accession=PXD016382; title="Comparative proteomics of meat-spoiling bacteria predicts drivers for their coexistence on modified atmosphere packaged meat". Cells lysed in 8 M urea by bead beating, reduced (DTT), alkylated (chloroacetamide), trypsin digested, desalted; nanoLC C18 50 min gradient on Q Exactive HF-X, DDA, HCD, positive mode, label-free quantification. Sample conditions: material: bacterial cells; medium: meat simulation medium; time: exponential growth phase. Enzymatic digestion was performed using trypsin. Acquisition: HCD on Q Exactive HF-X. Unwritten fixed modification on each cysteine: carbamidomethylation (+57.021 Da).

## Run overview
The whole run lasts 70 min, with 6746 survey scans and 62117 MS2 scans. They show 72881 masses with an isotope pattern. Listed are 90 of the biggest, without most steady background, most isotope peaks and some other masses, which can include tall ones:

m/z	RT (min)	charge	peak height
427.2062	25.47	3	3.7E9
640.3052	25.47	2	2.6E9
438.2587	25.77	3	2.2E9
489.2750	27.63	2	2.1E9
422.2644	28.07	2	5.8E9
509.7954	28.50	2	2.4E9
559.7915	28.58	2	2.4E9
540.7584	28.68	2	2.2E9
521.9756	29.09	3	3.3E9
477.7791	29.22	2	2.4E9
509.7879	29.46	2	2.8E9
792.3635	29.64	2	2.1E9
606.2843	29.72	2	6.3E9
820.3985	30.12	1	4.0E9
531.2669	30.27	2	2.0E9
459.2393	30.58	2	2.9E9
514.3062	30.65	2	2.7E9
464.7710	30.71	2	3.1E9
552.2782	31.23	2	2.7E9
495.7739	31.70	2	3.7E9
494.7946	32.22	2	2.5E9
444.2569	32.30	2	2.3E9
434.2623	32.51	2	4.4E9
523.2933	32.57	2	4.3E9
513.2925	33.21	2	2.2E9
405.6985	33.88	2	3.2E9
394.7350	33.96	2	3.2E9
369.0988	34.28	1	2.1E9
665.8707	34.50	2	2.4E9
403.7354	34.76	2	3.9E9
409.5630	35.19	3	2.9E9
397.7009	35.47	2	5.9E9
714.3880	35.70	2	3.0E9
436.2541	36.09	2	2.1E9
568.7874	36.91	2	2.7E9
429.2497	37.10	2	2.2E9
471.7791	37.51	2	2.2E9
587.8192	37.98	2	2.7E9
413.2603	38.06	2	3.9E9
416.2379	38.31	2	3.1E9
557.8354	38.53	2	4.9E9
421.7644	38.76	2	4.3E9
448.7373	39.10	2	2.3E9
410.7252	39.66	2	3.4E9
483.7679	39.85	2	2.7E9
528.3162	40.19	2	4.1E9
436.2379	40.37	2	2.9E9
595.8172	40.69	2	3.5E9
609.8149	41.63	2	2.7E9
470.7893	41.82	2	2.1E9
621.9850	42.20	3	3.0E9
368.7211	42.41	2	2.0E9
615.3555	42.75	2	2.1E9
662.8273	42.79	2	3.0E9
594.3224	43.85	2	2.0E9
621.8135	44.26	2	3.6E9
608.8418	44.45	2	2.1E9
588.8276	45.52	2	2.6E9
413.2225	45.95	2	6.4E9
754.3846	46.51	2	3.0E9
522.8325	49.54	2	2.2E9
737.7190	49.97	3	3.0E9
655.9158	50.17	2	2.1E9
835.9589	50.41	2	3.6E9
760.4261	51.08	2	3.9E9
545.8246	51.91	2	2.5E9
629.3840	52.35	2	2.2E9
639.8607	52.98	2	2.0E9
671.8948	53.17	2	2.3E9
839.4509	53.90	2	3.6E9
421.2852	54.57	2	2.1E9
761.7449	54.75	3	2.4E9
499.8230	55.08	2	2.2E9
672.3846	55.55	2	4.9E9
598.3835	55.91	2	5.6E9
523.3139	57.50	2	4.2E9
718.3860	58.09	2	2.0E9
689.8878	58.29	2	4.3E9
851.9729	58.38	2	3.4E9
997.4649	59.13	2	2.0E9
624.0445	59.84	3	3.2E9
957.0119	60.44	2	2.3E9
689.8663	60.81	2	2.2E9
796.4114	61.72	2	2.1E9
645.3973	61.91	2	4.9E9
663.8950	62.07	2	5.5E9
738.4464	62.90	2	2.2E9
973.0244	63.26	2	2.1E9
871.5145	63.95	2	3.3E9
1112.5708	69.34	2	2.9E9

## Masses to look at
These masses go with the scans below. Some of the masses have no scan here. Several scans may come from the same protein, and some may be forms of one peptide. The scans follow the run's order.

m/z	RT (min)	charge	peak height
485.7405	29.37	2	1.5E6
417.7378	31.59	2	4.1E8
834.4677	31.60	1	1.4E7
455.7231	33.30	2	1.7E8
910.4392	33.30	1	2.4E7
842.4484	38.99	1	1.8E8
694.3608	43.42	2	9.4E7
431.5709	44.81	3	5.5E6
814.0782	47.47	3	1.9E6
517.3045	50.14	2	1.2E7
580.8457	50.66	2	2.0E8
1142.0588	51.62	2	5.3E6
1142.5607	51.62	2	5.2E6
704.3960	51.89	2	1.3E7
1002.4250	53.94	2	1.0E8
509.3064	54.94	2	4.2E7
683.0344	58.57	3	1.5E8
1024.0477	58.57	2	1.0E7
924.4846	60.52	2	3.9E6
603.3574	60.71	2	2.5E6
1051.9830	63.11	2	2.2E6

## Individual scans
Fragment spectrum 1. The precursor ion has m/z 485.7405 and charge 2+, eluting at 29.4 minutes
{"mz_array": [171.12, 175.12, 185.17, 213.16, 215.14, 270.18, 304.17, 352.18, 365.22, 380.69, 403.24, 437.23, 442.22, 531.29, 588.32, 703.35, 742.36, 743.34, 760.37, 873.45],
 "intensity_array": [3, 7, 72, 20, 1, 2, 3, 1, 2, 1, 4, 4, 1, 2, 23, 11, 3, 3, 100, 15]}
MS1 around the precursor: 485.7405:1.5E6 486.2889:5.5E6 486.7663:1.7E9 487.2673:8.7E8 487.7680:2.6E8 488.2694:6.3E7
Possible identities:
* DIGVM(+15.99)YEK - 0.35
Protein: Phage terminase small subunit P27 family (KIJ07_01020, A0ABS7V0W7, Leuconostoc gelidum), if the peptide is right
Peak identities:
742.36: y6

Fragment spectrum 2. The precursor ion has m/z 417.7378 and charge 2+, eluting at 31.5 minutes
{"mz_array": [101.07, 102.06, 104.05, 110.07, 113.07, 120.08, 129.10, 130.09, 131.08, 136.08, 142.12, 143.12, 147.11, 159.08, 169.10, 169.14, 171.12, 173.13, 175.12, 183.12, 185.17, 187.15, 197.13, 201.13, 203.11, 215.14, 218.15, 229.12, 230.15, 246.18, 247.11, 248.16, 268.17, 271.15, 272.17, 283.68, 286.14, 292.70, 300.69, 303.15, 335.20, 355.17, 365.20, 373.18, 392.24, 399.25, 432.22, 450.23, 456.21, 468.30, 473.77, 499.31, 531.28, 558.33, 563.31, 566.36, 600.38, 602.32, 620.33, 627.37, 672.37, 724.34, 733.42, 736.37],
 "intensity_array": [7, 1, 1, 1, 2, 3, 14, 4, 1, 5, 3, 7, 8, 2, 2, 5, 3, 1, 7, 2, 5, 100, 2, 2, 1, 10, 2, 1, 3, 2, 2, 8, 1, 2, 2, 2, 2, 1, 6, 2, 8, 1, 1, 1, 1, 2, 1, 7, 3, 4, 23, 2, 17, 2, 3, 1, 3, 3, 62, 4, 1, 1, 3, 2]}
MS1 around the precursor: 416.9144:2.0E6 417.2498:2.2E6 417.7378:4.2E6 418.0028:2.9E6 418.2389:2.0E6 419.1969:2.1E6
Possible identities:
* TIGIDSTK - 0.99
Protein: Folate family ECF transporter S component (MX635_09750, A0AAW8RA92)
Peak identities:
129.10: y1-H2O
130.09: y1-NH3
143.12: IG-CO internal
147.11: y1
171.12: IG internal
187.15: a2
197.13: b2-H2O
201.13: ID-CO internal
215.14: b2
229.12: ID internal
230.15: y2-H2O
248.16: y2
272.17: b3
286.14: GID internal
335.20: y3
373.18: GIDS internal
432.22: y4-H2O
450.23: y4
563.31: y5
602.32: y6-H2O
620.33: y6
733.42: y7

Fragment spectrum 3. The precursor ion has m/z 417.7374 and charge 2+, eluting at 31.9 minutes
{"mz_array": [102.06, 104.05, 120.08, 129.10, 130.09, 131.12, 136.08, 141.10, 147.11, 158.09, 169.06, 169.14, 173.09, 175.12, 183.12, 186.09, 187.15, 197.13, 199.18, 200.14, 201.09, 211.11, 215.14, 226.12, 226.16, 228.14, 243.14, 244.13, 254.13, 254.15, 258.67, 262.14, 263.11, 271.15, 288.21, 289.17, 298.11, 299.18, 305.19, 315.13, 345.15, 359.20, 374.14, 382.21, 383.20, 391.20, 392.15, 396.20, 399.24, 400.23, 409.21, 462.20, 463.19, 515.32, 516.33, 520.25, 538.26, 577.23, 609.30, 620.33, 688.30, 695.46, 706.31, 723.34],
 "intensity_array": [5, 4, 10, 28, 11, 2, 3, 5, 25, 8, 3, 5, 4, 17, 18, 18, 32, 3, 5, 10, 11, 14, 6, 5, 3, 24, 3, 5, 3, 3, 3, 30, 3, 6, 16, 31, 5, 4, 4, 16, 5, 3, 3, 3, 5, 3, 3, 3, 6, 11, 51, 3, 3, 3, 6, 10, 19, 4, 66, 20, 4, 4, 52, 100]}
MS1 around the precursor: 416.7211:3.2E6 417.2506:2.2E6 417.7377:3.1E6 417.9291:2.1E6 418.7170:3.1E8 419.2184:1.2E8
The same precursor as scan 2 and at about the same time. The peaks in common include that scan's b2, y1 and y6.
Possible identities:
* TIGIDSTK - 0.75
Protein: Folate family ECF transporter S component (MX635_09750, A0AAW8RA92), if the peptide is right
Peak identities:
130.09: y1-NH3
147.11: y1
187.15: a2
197.13: b2-H2O
215.14: b2
254.15: b3-H2O
409.21: precursor-NH3(2+)
620.33: y6

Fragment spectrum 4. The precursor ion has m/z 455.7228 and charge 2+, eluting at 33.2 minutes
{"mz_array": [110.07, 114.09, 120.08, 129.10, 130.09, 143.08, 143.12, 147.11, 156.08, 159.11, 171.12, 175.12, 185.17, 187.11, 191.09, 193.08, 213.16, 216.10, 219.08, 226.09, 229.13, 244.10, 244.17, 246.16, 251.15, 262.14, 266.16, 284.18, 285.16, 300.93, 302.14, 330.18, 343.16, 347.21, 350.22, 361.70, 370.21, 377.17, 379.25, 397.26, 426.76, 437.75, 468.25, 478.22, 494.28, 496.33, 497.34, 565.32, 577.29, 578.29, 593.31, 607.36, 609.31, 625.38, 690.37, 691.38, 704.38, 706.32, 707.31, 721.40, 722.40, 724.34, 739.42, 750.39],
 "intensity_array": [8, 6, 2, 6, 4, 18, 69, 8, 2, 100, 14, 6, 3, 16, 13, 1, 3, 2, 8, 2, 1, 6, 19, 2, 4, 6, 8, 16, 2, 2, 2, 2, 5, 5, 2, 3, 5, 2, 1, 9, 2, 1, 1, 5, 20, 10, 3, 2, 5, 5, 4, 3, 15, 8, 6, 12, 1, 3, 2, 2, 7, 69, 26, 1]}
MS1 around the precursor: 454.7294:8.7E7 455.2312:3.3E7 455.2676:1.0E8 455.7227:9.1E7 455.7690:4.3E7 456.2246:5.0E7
Possible identities:
* SVDDFTAR - 0.99
Protein: Flavodoxin (CKN69_01900, A0A2R7ZZI7)
Peak identities:
120.08: immonium F
159.11: a2
175.12: y1
187.11: b2
229.13: y2-NH3
246.16: y2
302.14: b3
330.18: y3-NH3
347.21: y3
494.28: y4
609.31: y5
706.32: y6-H2O
707.31: y6-NH3
724.34: y6
Further peaks fit a co-eluting peptide: SMLVTDDK, 2+, precursor 454.73. Ions: y1 147.11, b2 219.08, y2 262.14, y3 377.17, y4 478.22, y5 577.29, y6 690.37

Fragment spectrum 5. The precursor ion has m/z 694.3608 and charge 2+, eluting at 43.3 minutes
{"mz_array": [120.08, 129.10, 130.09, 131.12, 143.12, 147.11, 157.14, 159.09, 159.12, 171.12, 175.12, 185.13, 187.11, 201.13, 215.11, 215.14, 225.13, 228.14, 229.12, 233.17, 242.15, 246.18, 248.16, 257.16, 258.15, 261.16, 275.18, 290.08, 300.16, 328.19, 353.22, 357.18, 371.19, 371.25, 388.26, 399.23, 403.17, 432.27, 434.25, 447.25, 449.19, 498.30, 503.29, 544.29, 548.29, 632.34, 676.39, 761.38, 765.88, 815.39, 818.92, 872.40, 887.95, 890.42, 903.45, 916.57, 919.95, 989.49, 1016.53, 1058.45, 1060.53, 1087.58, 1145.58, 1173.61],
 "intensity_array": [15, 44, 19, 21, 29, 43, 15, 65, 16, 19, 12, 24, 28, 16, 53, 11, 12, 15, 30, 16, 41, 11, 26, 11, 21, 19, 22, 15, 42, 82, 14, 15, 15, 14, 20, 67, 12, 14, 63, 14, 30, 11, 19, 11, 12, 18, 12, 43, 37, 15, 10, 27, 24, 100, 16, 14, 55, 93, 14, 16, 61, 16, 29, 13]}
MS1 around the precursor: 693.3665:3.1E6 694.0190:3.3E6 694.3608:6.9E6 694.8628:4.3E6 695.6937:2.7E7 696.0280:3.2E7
Possible identities:
* VDLAVEEEDIQK - 0.99
Protein: Flavodoxin (CKN69_01900, A0A2R7ZZI7)
Peak identities:
129.10: y1-H2O
130.09: y1-NH3
143.12: AV-CO internal
147.11: y1
157.14: LA-CO internal
171.12: AV internal
185.13: LA internal
187.11: a2
201.13: DL-CO internal
215.11: b2
229.12: DL internal
242.15: IQ internal
257.16: y2-H2O
258.15: y2-NH3
275.18: y2
300.16: DLA internal
328.19: b3
357.18: DIQ internal
388.26: y3
399.23: b4
498.30: b5
503.29: y4
632.34: y5
761.38: y6
890.42: y7
989.49: y8
1060.53: y9
1173.61: y10

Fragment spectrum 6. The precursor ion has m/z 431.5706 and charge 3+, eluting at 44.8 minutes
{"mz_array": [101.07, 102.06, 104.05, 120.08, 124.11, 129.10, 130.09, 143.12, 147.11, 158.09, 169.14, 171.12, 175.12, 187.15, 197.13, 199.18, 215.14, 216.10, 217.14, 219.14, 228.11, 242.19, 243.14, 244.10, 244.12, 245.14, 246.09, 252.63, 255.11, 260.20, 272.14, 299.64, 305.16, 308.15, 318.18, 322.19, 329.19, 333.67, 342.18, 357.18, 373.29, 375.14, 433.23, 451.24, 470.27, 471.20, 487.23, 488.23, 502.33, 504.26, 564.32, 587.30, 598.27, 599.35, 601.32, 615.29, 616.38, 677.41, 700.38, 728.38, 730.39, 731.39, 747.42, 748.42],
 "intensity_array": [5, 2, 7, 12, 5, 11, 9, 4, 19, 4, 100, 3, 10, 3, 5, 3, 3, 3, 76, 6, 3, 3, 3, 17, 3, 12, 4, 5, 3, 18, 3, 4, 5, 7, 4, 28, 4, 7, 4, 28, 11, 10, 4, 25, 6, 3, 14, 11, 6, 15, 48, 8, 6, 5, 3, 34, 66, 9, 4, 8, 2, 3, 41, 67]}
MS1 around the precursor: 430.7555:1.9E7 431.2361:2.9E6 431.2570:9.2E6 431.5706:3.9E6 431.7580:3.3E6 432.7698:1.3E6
Possible identities: unassigned

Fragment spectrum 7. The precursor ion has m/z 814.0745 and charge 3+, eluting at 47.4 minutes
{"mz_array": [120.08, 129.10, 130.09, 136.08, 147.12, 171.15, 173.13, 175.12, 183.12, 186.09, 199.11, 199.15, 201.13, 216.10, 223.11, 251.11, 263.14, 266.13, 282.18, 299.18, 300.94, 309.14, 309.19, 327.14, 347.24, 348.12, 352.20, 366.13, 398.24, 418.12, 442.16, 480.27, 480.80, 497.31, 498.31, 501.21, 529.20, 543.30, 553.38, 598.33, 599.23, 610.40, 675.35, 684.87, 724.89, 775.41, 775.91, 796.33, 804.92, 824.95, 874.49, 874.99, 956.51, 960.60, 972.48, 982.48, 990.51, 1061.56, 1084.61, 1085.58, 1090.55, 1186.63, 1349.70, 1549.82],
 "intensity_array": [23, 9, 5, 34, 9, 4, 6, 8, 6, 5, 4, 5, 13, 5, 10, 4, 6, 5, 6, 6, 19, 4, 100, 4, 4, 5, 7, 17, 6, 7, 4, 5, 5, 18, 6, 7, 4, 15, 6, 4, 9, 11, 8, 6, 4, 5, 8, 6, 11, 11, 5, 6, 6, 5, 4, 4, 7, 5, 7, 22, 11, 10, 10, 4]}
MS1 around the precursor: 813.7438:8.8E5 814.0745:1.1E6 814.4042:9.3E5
Possible identities:
* YSDYYVVTVYTPNSQNELKR picked at isotope +1 - 0.99
Protein: Exodeoxyribonuclease III (xth, A0A7Z8CYI3)
Peak identities:
136.08: immonium Y
175.12: y1
223.11: a2
251.11: b2
348.12: b3-H2O
366.13: b3
442.16: DYY internal
501.21: a4
529.20: b4
543.30: y9(2+)
675.35: y11(2+)
724.89: y12(2+)
775.41: y13(2+)
775.91: y13(2+) 13C
824.95: y14(2+)
874.49: y7
1085.58: y9
1186.63: y10
1349.70: y11
1549.82: y13

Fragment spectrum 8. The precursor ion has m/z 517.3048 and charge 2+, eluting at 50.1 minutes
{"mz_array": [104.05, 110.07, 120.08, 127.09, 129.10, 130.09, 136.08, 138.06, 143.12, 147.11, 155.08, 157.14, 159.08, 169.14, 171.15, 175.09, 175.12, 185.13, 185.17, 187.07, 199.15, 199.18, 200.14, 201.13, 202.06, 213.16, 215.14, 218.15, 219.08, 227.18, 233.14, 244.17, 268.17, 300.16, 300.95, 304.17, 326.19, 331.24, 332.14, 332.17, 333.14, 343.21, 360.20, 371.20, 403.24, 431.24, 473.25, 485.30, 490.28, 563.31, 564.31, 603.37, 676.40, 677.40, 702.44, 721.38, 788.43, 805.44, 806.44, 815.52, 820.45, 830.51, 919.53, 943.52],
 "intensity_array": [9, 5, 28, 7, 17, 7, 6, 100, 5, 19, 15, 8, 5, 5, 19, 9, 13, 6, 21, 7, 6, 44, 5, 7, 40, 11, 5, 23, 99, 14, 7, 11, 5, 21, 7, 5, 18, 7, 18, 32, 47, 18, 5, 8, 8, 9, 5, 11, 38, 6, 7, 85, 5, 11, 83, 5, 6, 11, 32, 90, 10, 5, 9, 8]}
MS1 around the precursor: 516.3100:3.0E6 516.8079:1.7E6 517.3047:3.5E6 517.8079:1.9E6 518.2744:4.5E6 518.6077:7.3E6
Possible identities:
* AM(+15.99)IVIFPAR - 0.99
Protein: Folate family ECF transporter S component (MX635_09750, A0AAW8RA92)
Peak identities:
104.05: immonium M
120.08: immonium F
155.08: b2-CH4SO
175.12: y1
185.17: IV-CO internal
213.16: IV internal
219.08: b2
268.17: b3-CH4SO
304.17: a3
326.19: y3-NH3
332.17: b3
343.21: y3
360.20: M(+15.99)IV internal
403.24: a4
431.24: b4
473.25: y4-NH3
485.30: precursor-CH4SO(2+)
490.28: y4
603.37: y5
702.44: y6
815.52: y7

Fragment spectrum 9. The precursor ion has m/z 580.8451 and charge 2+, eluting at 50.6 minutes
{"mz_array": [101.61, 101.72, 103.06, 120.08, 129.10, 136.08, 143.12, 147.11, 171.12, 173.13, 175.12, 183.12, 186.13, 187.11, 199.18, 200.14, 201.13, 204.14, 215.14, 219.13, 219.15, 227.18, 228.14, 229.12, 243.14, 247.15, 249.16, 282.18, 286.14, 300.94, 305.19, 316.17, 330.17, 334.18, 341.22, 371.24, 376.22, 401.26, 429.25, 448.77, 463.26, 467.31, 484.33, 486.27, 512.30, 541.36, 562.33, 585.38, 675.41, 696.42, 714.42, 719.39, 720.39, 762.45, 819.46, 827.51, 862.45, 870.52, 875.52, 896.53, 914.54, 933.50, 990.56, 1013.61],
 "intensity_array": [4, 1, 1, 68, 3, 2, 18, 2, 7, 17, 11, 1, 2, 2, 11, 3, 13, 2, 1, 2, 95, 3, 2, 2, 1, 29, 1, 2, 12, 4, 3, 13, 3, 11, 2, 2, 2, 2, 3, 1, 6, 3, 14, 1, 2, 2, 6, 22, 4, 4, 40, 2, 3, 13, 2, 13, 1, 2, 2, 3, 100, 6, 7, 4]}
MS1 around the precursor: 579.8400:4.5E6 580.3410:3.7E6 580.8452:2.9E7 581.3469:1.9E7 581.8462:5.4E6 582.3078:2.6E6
Possible identities:
* FVSIETPIVR - 0.99
Protein: Folate family ECF transporter S component (MX635_09750, A0AAW8RA92)
Peak identities:
120.08: immonium F
173.13: SI-CO internal
175.12: y1
183.12: SI-H2O internal
187.11: VS internal
201.13: SI internal
215.14: IE-CO internal
219.15: a2
243.14: IE internal
247.15: b2
316.17: b3-H2O
330.17: SIE internal
334.18: b3
429.25: b4-H2O
448.77: y8-H2O(2+)
467.31: y4-NH3
484.33: y4
585.38: y5
696.42: y6-H2O
714.42: y6
827.51: y7
896.53: y8-H2O
914.54: y8
1013.61: y9
Further peaks fit a co-eluting peptide: GIDISLVSATGK, 2+, precursor 580.84. Ions: y1 147.11, b2 171.12, y2 204.14, b3 286.14, y3 305.19, y4 376.22, y5 463.26, b5 486.27, y6 562.33, y7 675.41, y8 762.45, y10 990.56

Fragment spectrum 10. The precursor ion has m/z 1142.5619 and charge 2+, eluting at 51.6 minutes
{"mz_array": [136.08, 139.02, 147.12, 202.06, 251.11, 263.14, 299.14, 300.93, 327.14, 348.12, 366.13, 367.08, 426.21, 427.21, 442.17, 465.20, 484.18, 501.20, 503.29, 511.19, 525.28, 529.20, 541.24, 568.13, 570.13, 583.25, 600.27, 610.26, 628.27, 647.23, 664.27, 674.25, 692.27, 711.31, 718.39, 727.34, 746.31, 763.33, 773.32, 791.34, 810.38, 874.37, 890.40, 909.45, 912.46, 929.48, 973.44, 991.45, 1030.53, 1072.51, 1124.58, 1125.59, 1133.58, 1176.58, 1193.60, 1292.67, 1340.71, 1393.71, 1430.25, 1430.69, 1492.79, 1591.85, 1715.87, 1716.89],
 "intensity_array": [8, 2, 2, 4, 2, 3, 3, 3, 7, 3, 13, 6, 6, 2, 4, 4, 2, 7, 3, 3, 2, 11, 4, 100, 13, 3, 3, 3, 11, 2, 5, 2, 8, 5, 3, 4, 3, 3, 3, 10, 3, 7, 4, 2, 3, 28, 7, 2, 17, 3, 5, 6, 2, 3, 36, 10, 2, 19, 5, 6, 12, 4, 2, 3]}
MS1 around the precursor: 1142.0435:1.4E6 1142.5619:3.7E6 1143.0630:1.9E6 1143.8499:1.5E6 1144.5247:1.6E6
Possible identities:
* YSDYYVVTVYTPNSQNELK picked at isotope +1 - 0.99
Protein: Exodeoxyribonuclease III (xth, A0A7Z8CYI3)
Peak identities:
136.08: immonium Y
147.12: y1
251.11: b2
263.14: YV internal
299.14: YY-CO internal
327.14: YY internal
348.12: b3-H2O
366.13: b3
426.21: YYV internal
442.17: DYY internal
501.20: a4
503.29: y4
511.19: b4-H2O
525.28: YYVV internal
529.20: b4
541.24: DYYV internal
664.27: a5
674.25: b5-H2O
692.27: b5
763.33: a6
773.32: b6-H2O
791.34: b6
890.40: b7
912.46: y8-NH3
929.48: y8
973.44: b8-H2O
991.45: b8
1030.53: y9
1072.51: b9-H2O
1176.58: y10-NH3
1193.60: y10
1292.67: y11
1393.71: y12
1492.79: y13
1591.85: y14

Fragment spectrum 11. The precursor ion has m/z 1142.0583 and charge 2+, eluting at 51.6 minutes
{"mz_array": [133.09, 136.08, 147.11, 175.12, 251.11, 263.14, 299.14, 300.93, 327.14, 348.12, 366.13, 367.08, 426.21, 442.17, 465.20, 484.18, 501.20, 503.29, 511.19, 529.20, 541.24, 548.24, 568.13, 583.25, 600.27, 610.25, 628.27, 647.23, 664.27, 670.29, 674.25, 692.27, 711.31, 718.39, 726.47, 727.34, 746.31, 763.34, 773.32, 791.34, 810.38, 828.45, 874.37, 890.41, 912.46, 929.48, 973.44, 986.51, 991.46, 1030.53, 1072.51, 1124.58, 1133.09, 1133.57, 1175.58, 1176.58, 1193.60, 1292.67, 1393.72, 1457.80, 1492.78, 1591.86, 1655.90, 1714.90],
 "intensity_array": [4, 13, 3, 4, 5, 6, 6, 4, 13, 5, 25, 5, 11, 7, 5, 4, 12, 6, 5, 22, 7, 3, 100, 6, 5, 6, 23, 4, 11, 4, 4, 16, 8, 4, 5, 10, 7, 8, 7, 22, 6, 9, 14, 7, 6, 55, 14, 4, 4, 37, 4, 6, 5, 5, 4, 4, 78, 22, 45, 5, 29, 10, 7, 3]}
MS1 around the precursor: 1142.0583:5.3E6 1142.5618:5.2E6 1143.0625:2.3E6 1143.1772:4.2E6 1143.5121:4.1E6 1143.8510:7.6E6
Possible identities:
* YSDYYVVTVYTPNSQNELK - 0.99
Protein: Exodeoxyribonuclease III (xth, A0A7Z8CYI3)
Peak identities:
136.08: immonium Y
147.11: y1
251.11: b2
263.14: YV internal
299.14: YY-CO internal
327.14: YY internal
348.12: b3-H2O
366.13: b3
426.21: YYV internal
442.17: DYY internal
501.20: a4
503.29: y4
511.19: b4-H2O
529.20: b4
541.24: DYYV internal
664.27: a5
670.29: PNSQNE internal
674.25: b5-H2O
692.27: b5
763.34: a6
773.32: b6-H2O
791.34: b6
890.41: b7
912.46: y8-NH3
929.48: y8
973.44: b8-H2O
991.46: b8
1030.53: y9
1072.51: b9-H2O
1175.58: y10-H2O
1176.58: y10-H2O 13C
1193.60: y10
1292.67: y11
1393.72: y12
1492.78: y13
1591.86: y14

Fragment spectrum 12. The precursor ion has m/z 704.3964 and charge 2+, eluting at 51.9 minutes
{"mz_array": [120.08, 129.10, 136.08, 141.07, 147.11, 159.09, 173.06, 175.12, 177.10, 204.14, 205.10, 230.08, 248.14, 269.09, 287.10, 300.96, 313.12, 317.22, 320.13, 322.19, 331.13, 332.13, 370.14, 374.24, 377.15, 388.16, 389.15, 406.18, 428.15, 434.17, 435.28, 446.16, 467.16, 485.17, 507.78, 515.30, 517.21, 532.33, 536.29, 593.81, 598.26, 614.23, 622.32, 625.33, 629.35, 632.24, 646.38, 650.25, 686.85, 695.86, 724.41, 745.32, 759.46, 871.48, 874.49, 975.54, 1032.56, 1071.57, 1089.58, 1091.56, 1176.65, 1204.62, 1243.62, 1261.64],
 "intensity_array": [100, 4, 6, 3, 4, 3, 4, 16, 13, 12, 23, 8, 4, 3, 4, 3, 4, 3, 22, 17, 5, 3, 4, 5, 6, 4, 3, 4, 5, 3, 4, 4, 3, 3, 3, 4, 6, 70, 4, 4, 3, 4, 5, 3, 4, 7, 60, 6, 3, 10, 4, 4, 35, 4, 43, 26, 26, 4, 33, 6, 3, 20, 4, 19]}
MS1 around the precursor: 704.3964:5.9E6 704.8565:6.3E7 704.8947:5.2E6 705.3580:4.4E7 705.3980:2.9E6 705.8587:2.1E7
Possible identities:
* REPLEVFYGLGK - 0.99
Protein: Exodeoxyribonuclease III (xth, A0A7Z8CYI3)
Peak identities:
120.08: immonium F
129.10: y1-H2O
136.08: immonium Y
147.11: y1
204.14: y2
317.22: y3
374.24: y4
625.33: b5
724.41: b6
871.48: b7
1091.56: b9
Further peaks fit a co-eluting peptide: FGDGGTDINPIFR, 2+, precursor 704.86. Ions: y1 175.12, b2 205.10, b3 320.13, y2 322.19, b4 377.15, b5 434.17, y3 435.28, y4 532.33, y5 646.38, b7 650.25, y6 759.46, y7 874.49, y8 975.54, y9 1032.56, y10 1089.58, y12 1261.64

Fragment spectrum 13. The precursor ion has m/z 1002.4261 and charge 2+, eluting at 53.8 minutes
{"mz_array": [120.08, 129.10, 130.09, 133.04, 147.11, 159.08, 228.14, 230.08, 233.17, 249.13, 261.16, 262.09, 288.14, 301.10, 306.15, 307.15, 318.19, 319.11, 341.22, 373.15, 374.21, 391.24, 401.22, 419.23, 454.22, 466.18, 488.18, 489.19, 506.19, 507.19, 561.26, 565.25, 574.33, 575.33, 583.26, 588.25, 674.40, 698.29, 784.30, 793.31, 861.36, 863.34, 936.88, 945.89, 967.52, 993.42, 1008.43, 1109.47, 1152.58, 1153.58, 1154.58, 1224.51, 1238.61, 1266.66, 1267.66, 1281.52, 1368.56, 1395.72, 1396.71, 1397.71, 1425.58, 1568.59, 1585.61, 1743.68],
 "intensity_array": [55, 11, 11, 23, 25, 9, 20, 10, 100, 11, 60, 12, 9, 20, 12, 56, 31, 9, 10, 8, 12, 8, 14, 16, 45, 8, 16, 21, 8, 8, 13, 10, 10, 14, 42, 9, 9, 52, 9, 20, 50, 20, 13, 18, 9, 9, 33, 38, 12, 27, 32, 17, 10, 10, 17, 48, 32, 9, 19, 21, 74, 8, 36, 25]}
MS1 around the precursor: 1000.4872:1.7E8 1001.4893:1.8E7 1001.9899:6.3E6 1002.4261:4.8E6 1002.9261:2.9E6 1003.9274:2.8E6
Possible identities:
* IFGTCGSGDTFYDEFCK - 0.99
Protein: Flavodoxin (CKN69_01900, A0A2R7ZZI7)
Peak identities:
120.08: immonium F
129.10: y1-H2O
130.09: y1-NH3
133.04: immonium C(cam)
147.11: y1
159.08: GT internal
233.17: a2
249.13: TF internal
261.16: b2
262.09: TC internal
288.14: FGT-H2O internal
301.10: GTC-H2O internal
306.15: FGT internal
307.15: y2
318.19: b3
319.11: GTC internal
391.24: a4
401.22: b4-H2O
419.23: b4
454.22: y3
466.18: FGTC internal
561.26: b5-H2O
565.25: y4-H2O
583.26: y4
698.29: y5
784.30: y13-H2O(2+)
793.31: y13(2+)
861.36: y6
863.34: y15-H2O(2+)
936.88: y16-H2O(2+)
945.89: y16(2+)
993.42: precursor-H2O(2+)
1008.43: y7
1109.47: y8
1224.51: y9
1281.52: y10
1368.56: y11
1425.58: y12
1568.59: y13-NH3
1585.61: y13
1743.68: y15

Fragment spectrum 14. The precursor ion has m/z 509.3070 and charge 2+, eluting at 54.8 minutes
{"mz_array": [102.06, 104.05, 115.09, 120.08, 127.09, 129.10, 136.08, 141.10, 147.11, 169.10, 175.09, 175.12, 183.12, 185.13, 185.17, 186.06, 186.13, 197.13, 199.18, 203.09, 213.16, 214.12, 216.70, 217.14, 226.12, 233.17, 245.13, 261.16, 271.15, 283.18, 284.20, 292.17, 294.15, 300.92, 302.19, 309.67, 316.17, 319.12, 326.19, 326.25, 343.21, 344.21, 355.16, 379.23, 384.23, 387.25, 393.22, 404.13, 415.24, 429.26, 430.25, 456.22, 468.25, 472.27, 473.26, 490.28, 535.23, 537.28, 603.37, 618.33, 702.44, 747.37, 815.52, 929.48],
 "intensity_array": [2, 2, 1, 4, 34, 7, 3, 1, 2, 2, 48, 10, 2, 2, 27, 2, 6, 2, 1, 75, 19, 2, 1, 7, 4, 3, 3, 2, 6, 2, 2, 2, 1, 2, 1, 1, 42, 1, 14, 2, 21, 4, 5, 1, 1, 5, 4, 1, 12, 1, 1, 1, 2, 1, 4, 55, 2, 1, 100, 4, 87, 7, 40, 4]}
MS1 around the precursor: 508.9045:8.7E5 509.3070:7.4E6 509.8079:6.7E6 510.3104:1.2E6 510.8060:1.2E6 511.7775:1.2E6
Compared with scan 8, this peptide measures about 16.00 Da lighter. Shared peaks include scan 8's y1, y3, y4, y5, y6 and y7. Moved by the same mass: that scan's b2 to 203.09, b3 to 316.17, b4 to 415.24.
Possible identities:
* AMIVIFPAR - 0.99
Protein: Folate family ECF transporter S component (MX635_09750, A0AAW8RA92)
Peak identities:
104.05: immonium M
120.08: immonium F
141.10: PA-CO internal
169.10: PA internal
175.09: a2
175.12: y1
185.17: IV-CO internal
203.09: b2
213.16: IV internal
217.14: MI-CO internal
233.17: IF-CO internal
245.13: MI internal
261.16: IF internal
302.19: y5(2+)
316.17: b3
326.19: y3-NH3
326.25: IVI internal
343.21: y3
387.25: a4
415.24: b4
472.27: y4-H2O
473.26: y4-NH3
490.28: y4
603.37: y5
702.44: y6
815.52: y7

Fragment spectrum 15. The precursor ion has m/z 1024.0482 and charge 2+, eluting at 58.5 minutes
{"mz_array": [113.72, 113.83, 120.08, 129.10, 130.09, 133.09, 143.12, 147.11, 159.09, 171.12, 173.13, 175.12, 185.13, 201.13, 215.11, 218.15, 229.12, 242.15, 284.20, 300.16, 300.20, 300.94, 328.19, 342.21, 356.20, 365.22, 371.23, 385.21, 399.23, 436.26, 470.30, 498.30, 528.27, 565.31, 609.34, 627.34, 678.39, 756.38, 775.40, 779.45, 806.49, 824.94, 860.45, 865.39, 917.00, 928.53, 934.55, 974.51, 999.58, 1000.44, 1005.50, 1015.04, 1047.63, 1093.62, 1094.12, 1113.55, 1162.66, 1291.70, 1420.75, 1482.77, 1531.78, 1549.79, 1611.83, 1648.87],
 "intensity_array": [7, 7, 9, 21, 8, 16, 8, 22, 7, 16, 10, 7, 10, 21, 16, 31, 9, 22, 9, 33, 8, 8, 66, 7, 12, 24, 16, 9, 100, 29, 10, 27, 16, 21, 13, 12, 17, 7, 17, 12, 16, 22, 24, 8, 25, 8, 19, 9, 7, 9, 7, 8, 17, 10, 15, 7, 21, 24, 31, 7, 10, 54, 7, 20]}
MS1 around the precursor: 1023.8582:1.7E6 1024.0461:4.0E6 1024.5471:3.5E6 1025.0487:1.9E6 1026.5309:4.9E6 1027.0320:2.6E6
Compared with scan 5, the neutral mass is about 659.37 Da heavier. The peaks in common include scan 5's b2, b3, b4, b5 and y1. Moved by the same mass: that scan's y2 to 934.55 (y8 here), y3 to 1047.63 (y9 here), y4 to 1162.66 (y10 here), y5 to 1291.70 (y11 here), y6 to 1420.75 (y12 here).
Possible identities:
* VDLAVEEEDIQKLEAFAK - 0.99
Protein: Flavodoxin (CKN69_01900, A0A2R7ZZI7)
Peak identities:
120.08: immonium F
129.10: y1-H2O
130.09: y1-NH3
143.12: AV-CO internal
147.11: y1
171.12: AV internal
185.13: LA internal
201.13: y2-NH3
215.11: b2
218.15: y2
229.12: DL internal
242.15: IQ internal
284.20: LAV internal
300.16: DLA internal
300.20: a3
328.19: b3
365.22: y3
371.23: a4
399.23: b4
436.26: y4
470.30: a5
498.30: b5
565.31: y5
627.34: b6
678.39: y6
756.38: b7
775.40: y13(2+)
806.49: y7
824.94: y14(2+)
860.45: y15(2+)
917.00: y16(2+)
934.55: y8
974.51: y17(2+)
1015.04: precursor-H2O(2+)
1047.63: y9
1113.55: b10
1162.66: y10
1291.70: y11
1420.75: y12
1531.78: y13-H2O
1549.79: y13
1611.83: b14
1648.87: y14

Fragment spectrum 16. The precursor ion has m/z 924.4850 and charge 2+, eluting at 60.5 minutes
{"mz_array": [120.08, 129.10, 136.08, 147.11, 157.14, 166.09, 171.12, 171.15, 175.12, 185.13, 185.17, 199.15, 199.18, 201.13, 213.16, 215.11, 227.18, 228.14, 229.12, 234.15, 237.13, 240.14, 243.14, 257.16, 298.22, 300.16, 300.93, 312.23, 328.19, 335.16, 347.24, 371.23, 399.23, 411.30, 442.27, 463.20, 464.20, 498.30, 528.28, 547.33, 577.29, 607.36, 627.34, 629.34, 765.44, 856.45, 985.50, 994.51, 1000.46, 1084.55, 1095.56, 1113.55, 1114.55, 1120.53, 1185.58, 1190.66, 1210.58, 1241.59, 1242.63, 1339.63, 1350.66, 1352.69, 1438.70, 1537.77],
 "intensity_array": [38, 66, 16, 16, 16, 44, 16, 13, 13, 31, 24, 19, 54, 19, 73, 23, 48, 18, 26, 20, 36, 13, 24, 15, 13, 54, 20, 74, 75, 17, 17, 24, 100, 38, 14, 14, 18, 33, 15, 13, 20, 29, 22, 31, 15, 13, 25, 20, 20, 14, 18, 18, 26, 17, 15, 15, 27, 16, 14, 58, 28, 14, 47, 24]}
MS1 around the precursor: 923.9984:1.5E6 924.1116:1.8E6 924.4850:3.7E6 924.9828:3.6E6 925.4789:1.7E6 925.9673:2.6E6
Against scan 15, this peptide measures about 199.13 Da lighter. Recurring here: scan 15's b2, b3, b4, b5, b6 and b10. Moved by the same mass: scan 15's y7 to 607.36 (y5 here), y13 to 1350.66 (y11 here).
Possible identities:
* VDLAVEEEDIQKLEAF - 0.99
Protein: Flavodoxin (CKN69_01900, A0A2R7ZZI7)
Peak identities:
120.08: immonium F
166.09: y1
215.11: b2
237.13: y2
300.16: DLA internal
328.19: b3
371.23: a4
399.23: b4
442.27: KLEA internal
498.30: b5
607.36: y5
627.34: b6
1000.46: b9
1113.55: b10
1350.66: y11
1352.69: b12-NH3

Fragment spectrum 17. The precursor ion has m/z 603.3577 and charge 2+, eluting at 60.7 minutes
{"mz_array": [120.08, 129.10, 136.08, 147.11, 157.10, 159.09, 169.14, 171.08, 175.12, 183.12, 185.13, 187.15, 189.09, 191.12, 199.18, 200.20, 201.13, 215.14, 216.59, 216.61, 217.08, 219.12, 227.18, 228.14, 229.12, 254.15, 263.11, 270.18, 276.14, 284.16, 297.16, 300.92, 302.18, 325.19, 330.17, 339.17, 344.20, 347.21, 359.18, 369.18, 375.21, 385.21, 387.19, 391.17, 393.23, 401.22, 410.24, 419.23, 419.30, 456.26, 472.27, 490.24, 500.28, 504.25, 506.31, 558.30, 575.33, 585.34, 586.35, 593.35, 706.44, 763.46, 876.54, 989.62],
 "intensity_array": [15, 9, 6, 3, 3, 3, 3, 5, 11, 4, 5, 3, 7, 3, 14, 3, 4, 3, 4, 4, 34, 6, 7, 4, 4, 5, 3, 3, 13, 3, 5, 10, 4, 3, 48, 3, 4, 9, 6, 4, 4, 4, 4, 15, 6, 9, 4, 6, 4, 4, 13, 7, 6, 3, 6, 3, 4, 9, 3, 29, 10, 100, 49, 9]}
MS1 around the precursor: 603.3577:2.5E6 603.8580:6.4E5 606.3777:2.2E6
Possible identities:
* TDIIGISLFAR - 0.99
Protein: Folate family ECF transporter S component (MX635_09750, A0AAW8RA92)
Peak identities:
120.08: immonium F
175.12: y1
183.12: IS-H2O internal
189.09: a2
191.12: FA-CO internal
199.18: II-CO internal
201.13: IS internal
217.08: b2
219.12: FA internal
227.18: II internal
229.12: DI internal
302.18: a3
330.17: b3
393.23: y3
419.23: SLFA internal
500.28: b5
506.31: y4
593.35: y5
706.44: y6
763.46: y7
876.54: y8
989.62: y9

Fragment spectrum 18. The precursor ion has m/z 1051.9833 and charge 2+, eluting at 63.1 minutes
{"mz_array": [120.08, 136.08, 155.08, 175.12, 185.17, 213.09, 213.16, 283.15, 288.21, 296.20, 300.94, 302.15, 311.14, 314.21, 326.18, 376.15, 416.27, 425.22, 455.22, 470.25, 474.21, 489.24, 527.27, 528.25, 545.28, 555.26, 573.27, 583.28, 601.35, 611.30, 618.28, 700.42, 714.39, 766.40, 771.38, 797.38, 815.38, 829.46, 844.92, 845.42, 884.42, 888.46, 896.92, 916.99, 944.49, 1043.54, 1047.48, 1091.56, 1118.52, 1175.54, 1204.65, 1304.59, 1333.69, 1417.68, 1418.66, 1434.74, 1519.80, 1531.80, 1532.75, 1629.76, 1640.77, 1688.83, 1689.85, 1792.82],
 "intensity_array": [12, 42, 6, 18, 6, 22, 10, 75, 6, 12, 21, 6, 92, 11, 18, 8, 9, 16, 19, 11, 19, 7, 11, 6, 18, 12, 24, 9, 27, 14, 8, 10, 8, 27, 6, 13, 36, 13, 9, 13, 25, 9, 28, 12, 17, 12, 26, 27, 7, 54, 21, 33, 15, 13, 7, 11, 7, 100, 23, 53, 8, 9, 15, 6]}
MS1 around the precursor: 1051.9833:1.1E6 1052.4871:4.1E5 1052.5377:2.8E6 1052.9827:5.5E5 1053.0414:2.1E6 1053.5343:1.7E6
Possible identities:
* YFYPDLEGAYSWWSYR - 0.99
Protein: Exodeoxyribonuclease III (xth, A0A7Z8CYI3)
Peak identities:
120.08: immonium F
136.08: immonium Y
175.12: y1
213.09: PD internal
283.15: a2
311.14: b2
326.18: PDL internal
376.15: YPD internal
425.22: y3
455.22: PDLE internal
474.21: b3
489.24: YPDL internal
583.28: PDLEGA internal
611.30: y4
797.38: y5
815.38: y13(2+)
884.42: y6
896.92: y14(2+)
1047.48: y7
1118.52: y8
1175.54: y9
1304.59: y10
1417.68: y11
1629.76: y13
1792.82: y14
Further peaks fit a co-eluting peptide: VGDGPFPTELFDEVGQQIR, 2+, precursor 1052.54. Ions: y2 288.21, y3 416.27, b6 573.27, y5 601.35, y6 700.42, b8 771.38, y7 829.46, y8 944.49, y9 1091.56, y10 1204.65, y11 1333.69, y12 1434.74, y13 1531.80

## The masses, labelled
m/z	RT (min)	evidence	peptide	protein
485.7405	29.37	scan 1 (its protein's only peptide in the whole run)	DIGVM(+15.99)YEK (only a guess)	Phage terminase small subunit P27 family (A0ABS7V0W7), if the peptide is right (rests on one peptide)
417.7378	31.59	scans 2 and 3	TIGIDSTK	Folate family ECF transporter S component (A0AAW8RA92)
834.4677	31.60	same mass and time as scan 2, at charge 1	TIGIDSTK	Folate family ECF transporter S component (A0AAW8RA92)
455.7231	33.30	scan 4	SVDDFTAR	Flavodoxin (A0A2R7ZZI7)
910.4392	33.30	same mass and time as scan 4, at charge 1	SVDDFTAR	Flavodoxin (A0A2R7ZZI7)
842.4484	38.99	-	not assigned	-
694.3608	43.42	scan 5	VDLAVEEEDIQK	Flavodoxin (A0A2R7ZZI7)
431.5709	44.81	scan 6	not assigned	-
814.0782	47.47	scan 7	YSDYYVVTVYTPNSQNELKR picked at isotope +1	xth
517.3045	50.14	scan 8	AM(+15.99)IVIFPAR	Folate family ECF transporter S component (A0AAW8RA92)
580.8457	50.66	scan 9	FVSIETPIVR	Folate family ECF transporter S component (A0AAW8RA92)
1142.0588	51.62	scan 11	YSDYYVVTVYTPNSQNELK	xth
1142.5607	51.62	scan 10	YSDYYVVTVYTPNSQNELK picked at isotope +1	xth
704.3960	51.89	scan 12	REPLEVFYGLGK	xth
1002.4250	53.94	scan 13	IFGTCGSGDTFYDEFCK	Flavodoxin (A0A2R7ZZI7)
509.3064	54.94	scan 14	AMIVIFPAR	Folate family ECF transporter S component (A0AAW8RA92)
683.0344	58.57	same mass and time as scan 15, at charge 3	VDLAVEEEDIQKLEAFAK	Flavodoxin (A0A2R7ZZI7)
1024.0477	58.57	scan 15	VDLAVEEEDIQKLEAFAK	Flavodoxin (A0A2R7ZZI7)
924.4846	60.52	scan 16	VDLAVEEEDIQKLEAF	Flavodoxin (A0A2R7ZZI7)
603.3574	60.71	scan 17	TDIIGISLFAR	Folate family ECF transporter S component (A0AAW8RA92)
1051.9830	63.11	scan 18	YFYPDLEGAYSWWSYR	xth

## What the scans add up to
- Scans 2, 8, 9, 14 and 17: 4 peptides of Folate family ECF transporter S component (MX635_09750, A0AAW8RA92). These scans cover residues 27-36, 63-73, 133-141 and 168-175 of its 175 residues. Scan 3 may belong here too.
- Scans 4, 5, 13, 15 and 16: 5 peptides of Flavodoxin (CKN69_01900, A0A2R7ZZI7). These scans cover residues 84-108 and 123-140 of its 146 residues.
- Scans 7, 10, 11, 12 and 18: 4 peptides of Exodeoxyribonuclease III (xth, A0A7Z8CYI3). These scans cover residues 71-82, 96-115 and 188-203 of its 251 residues.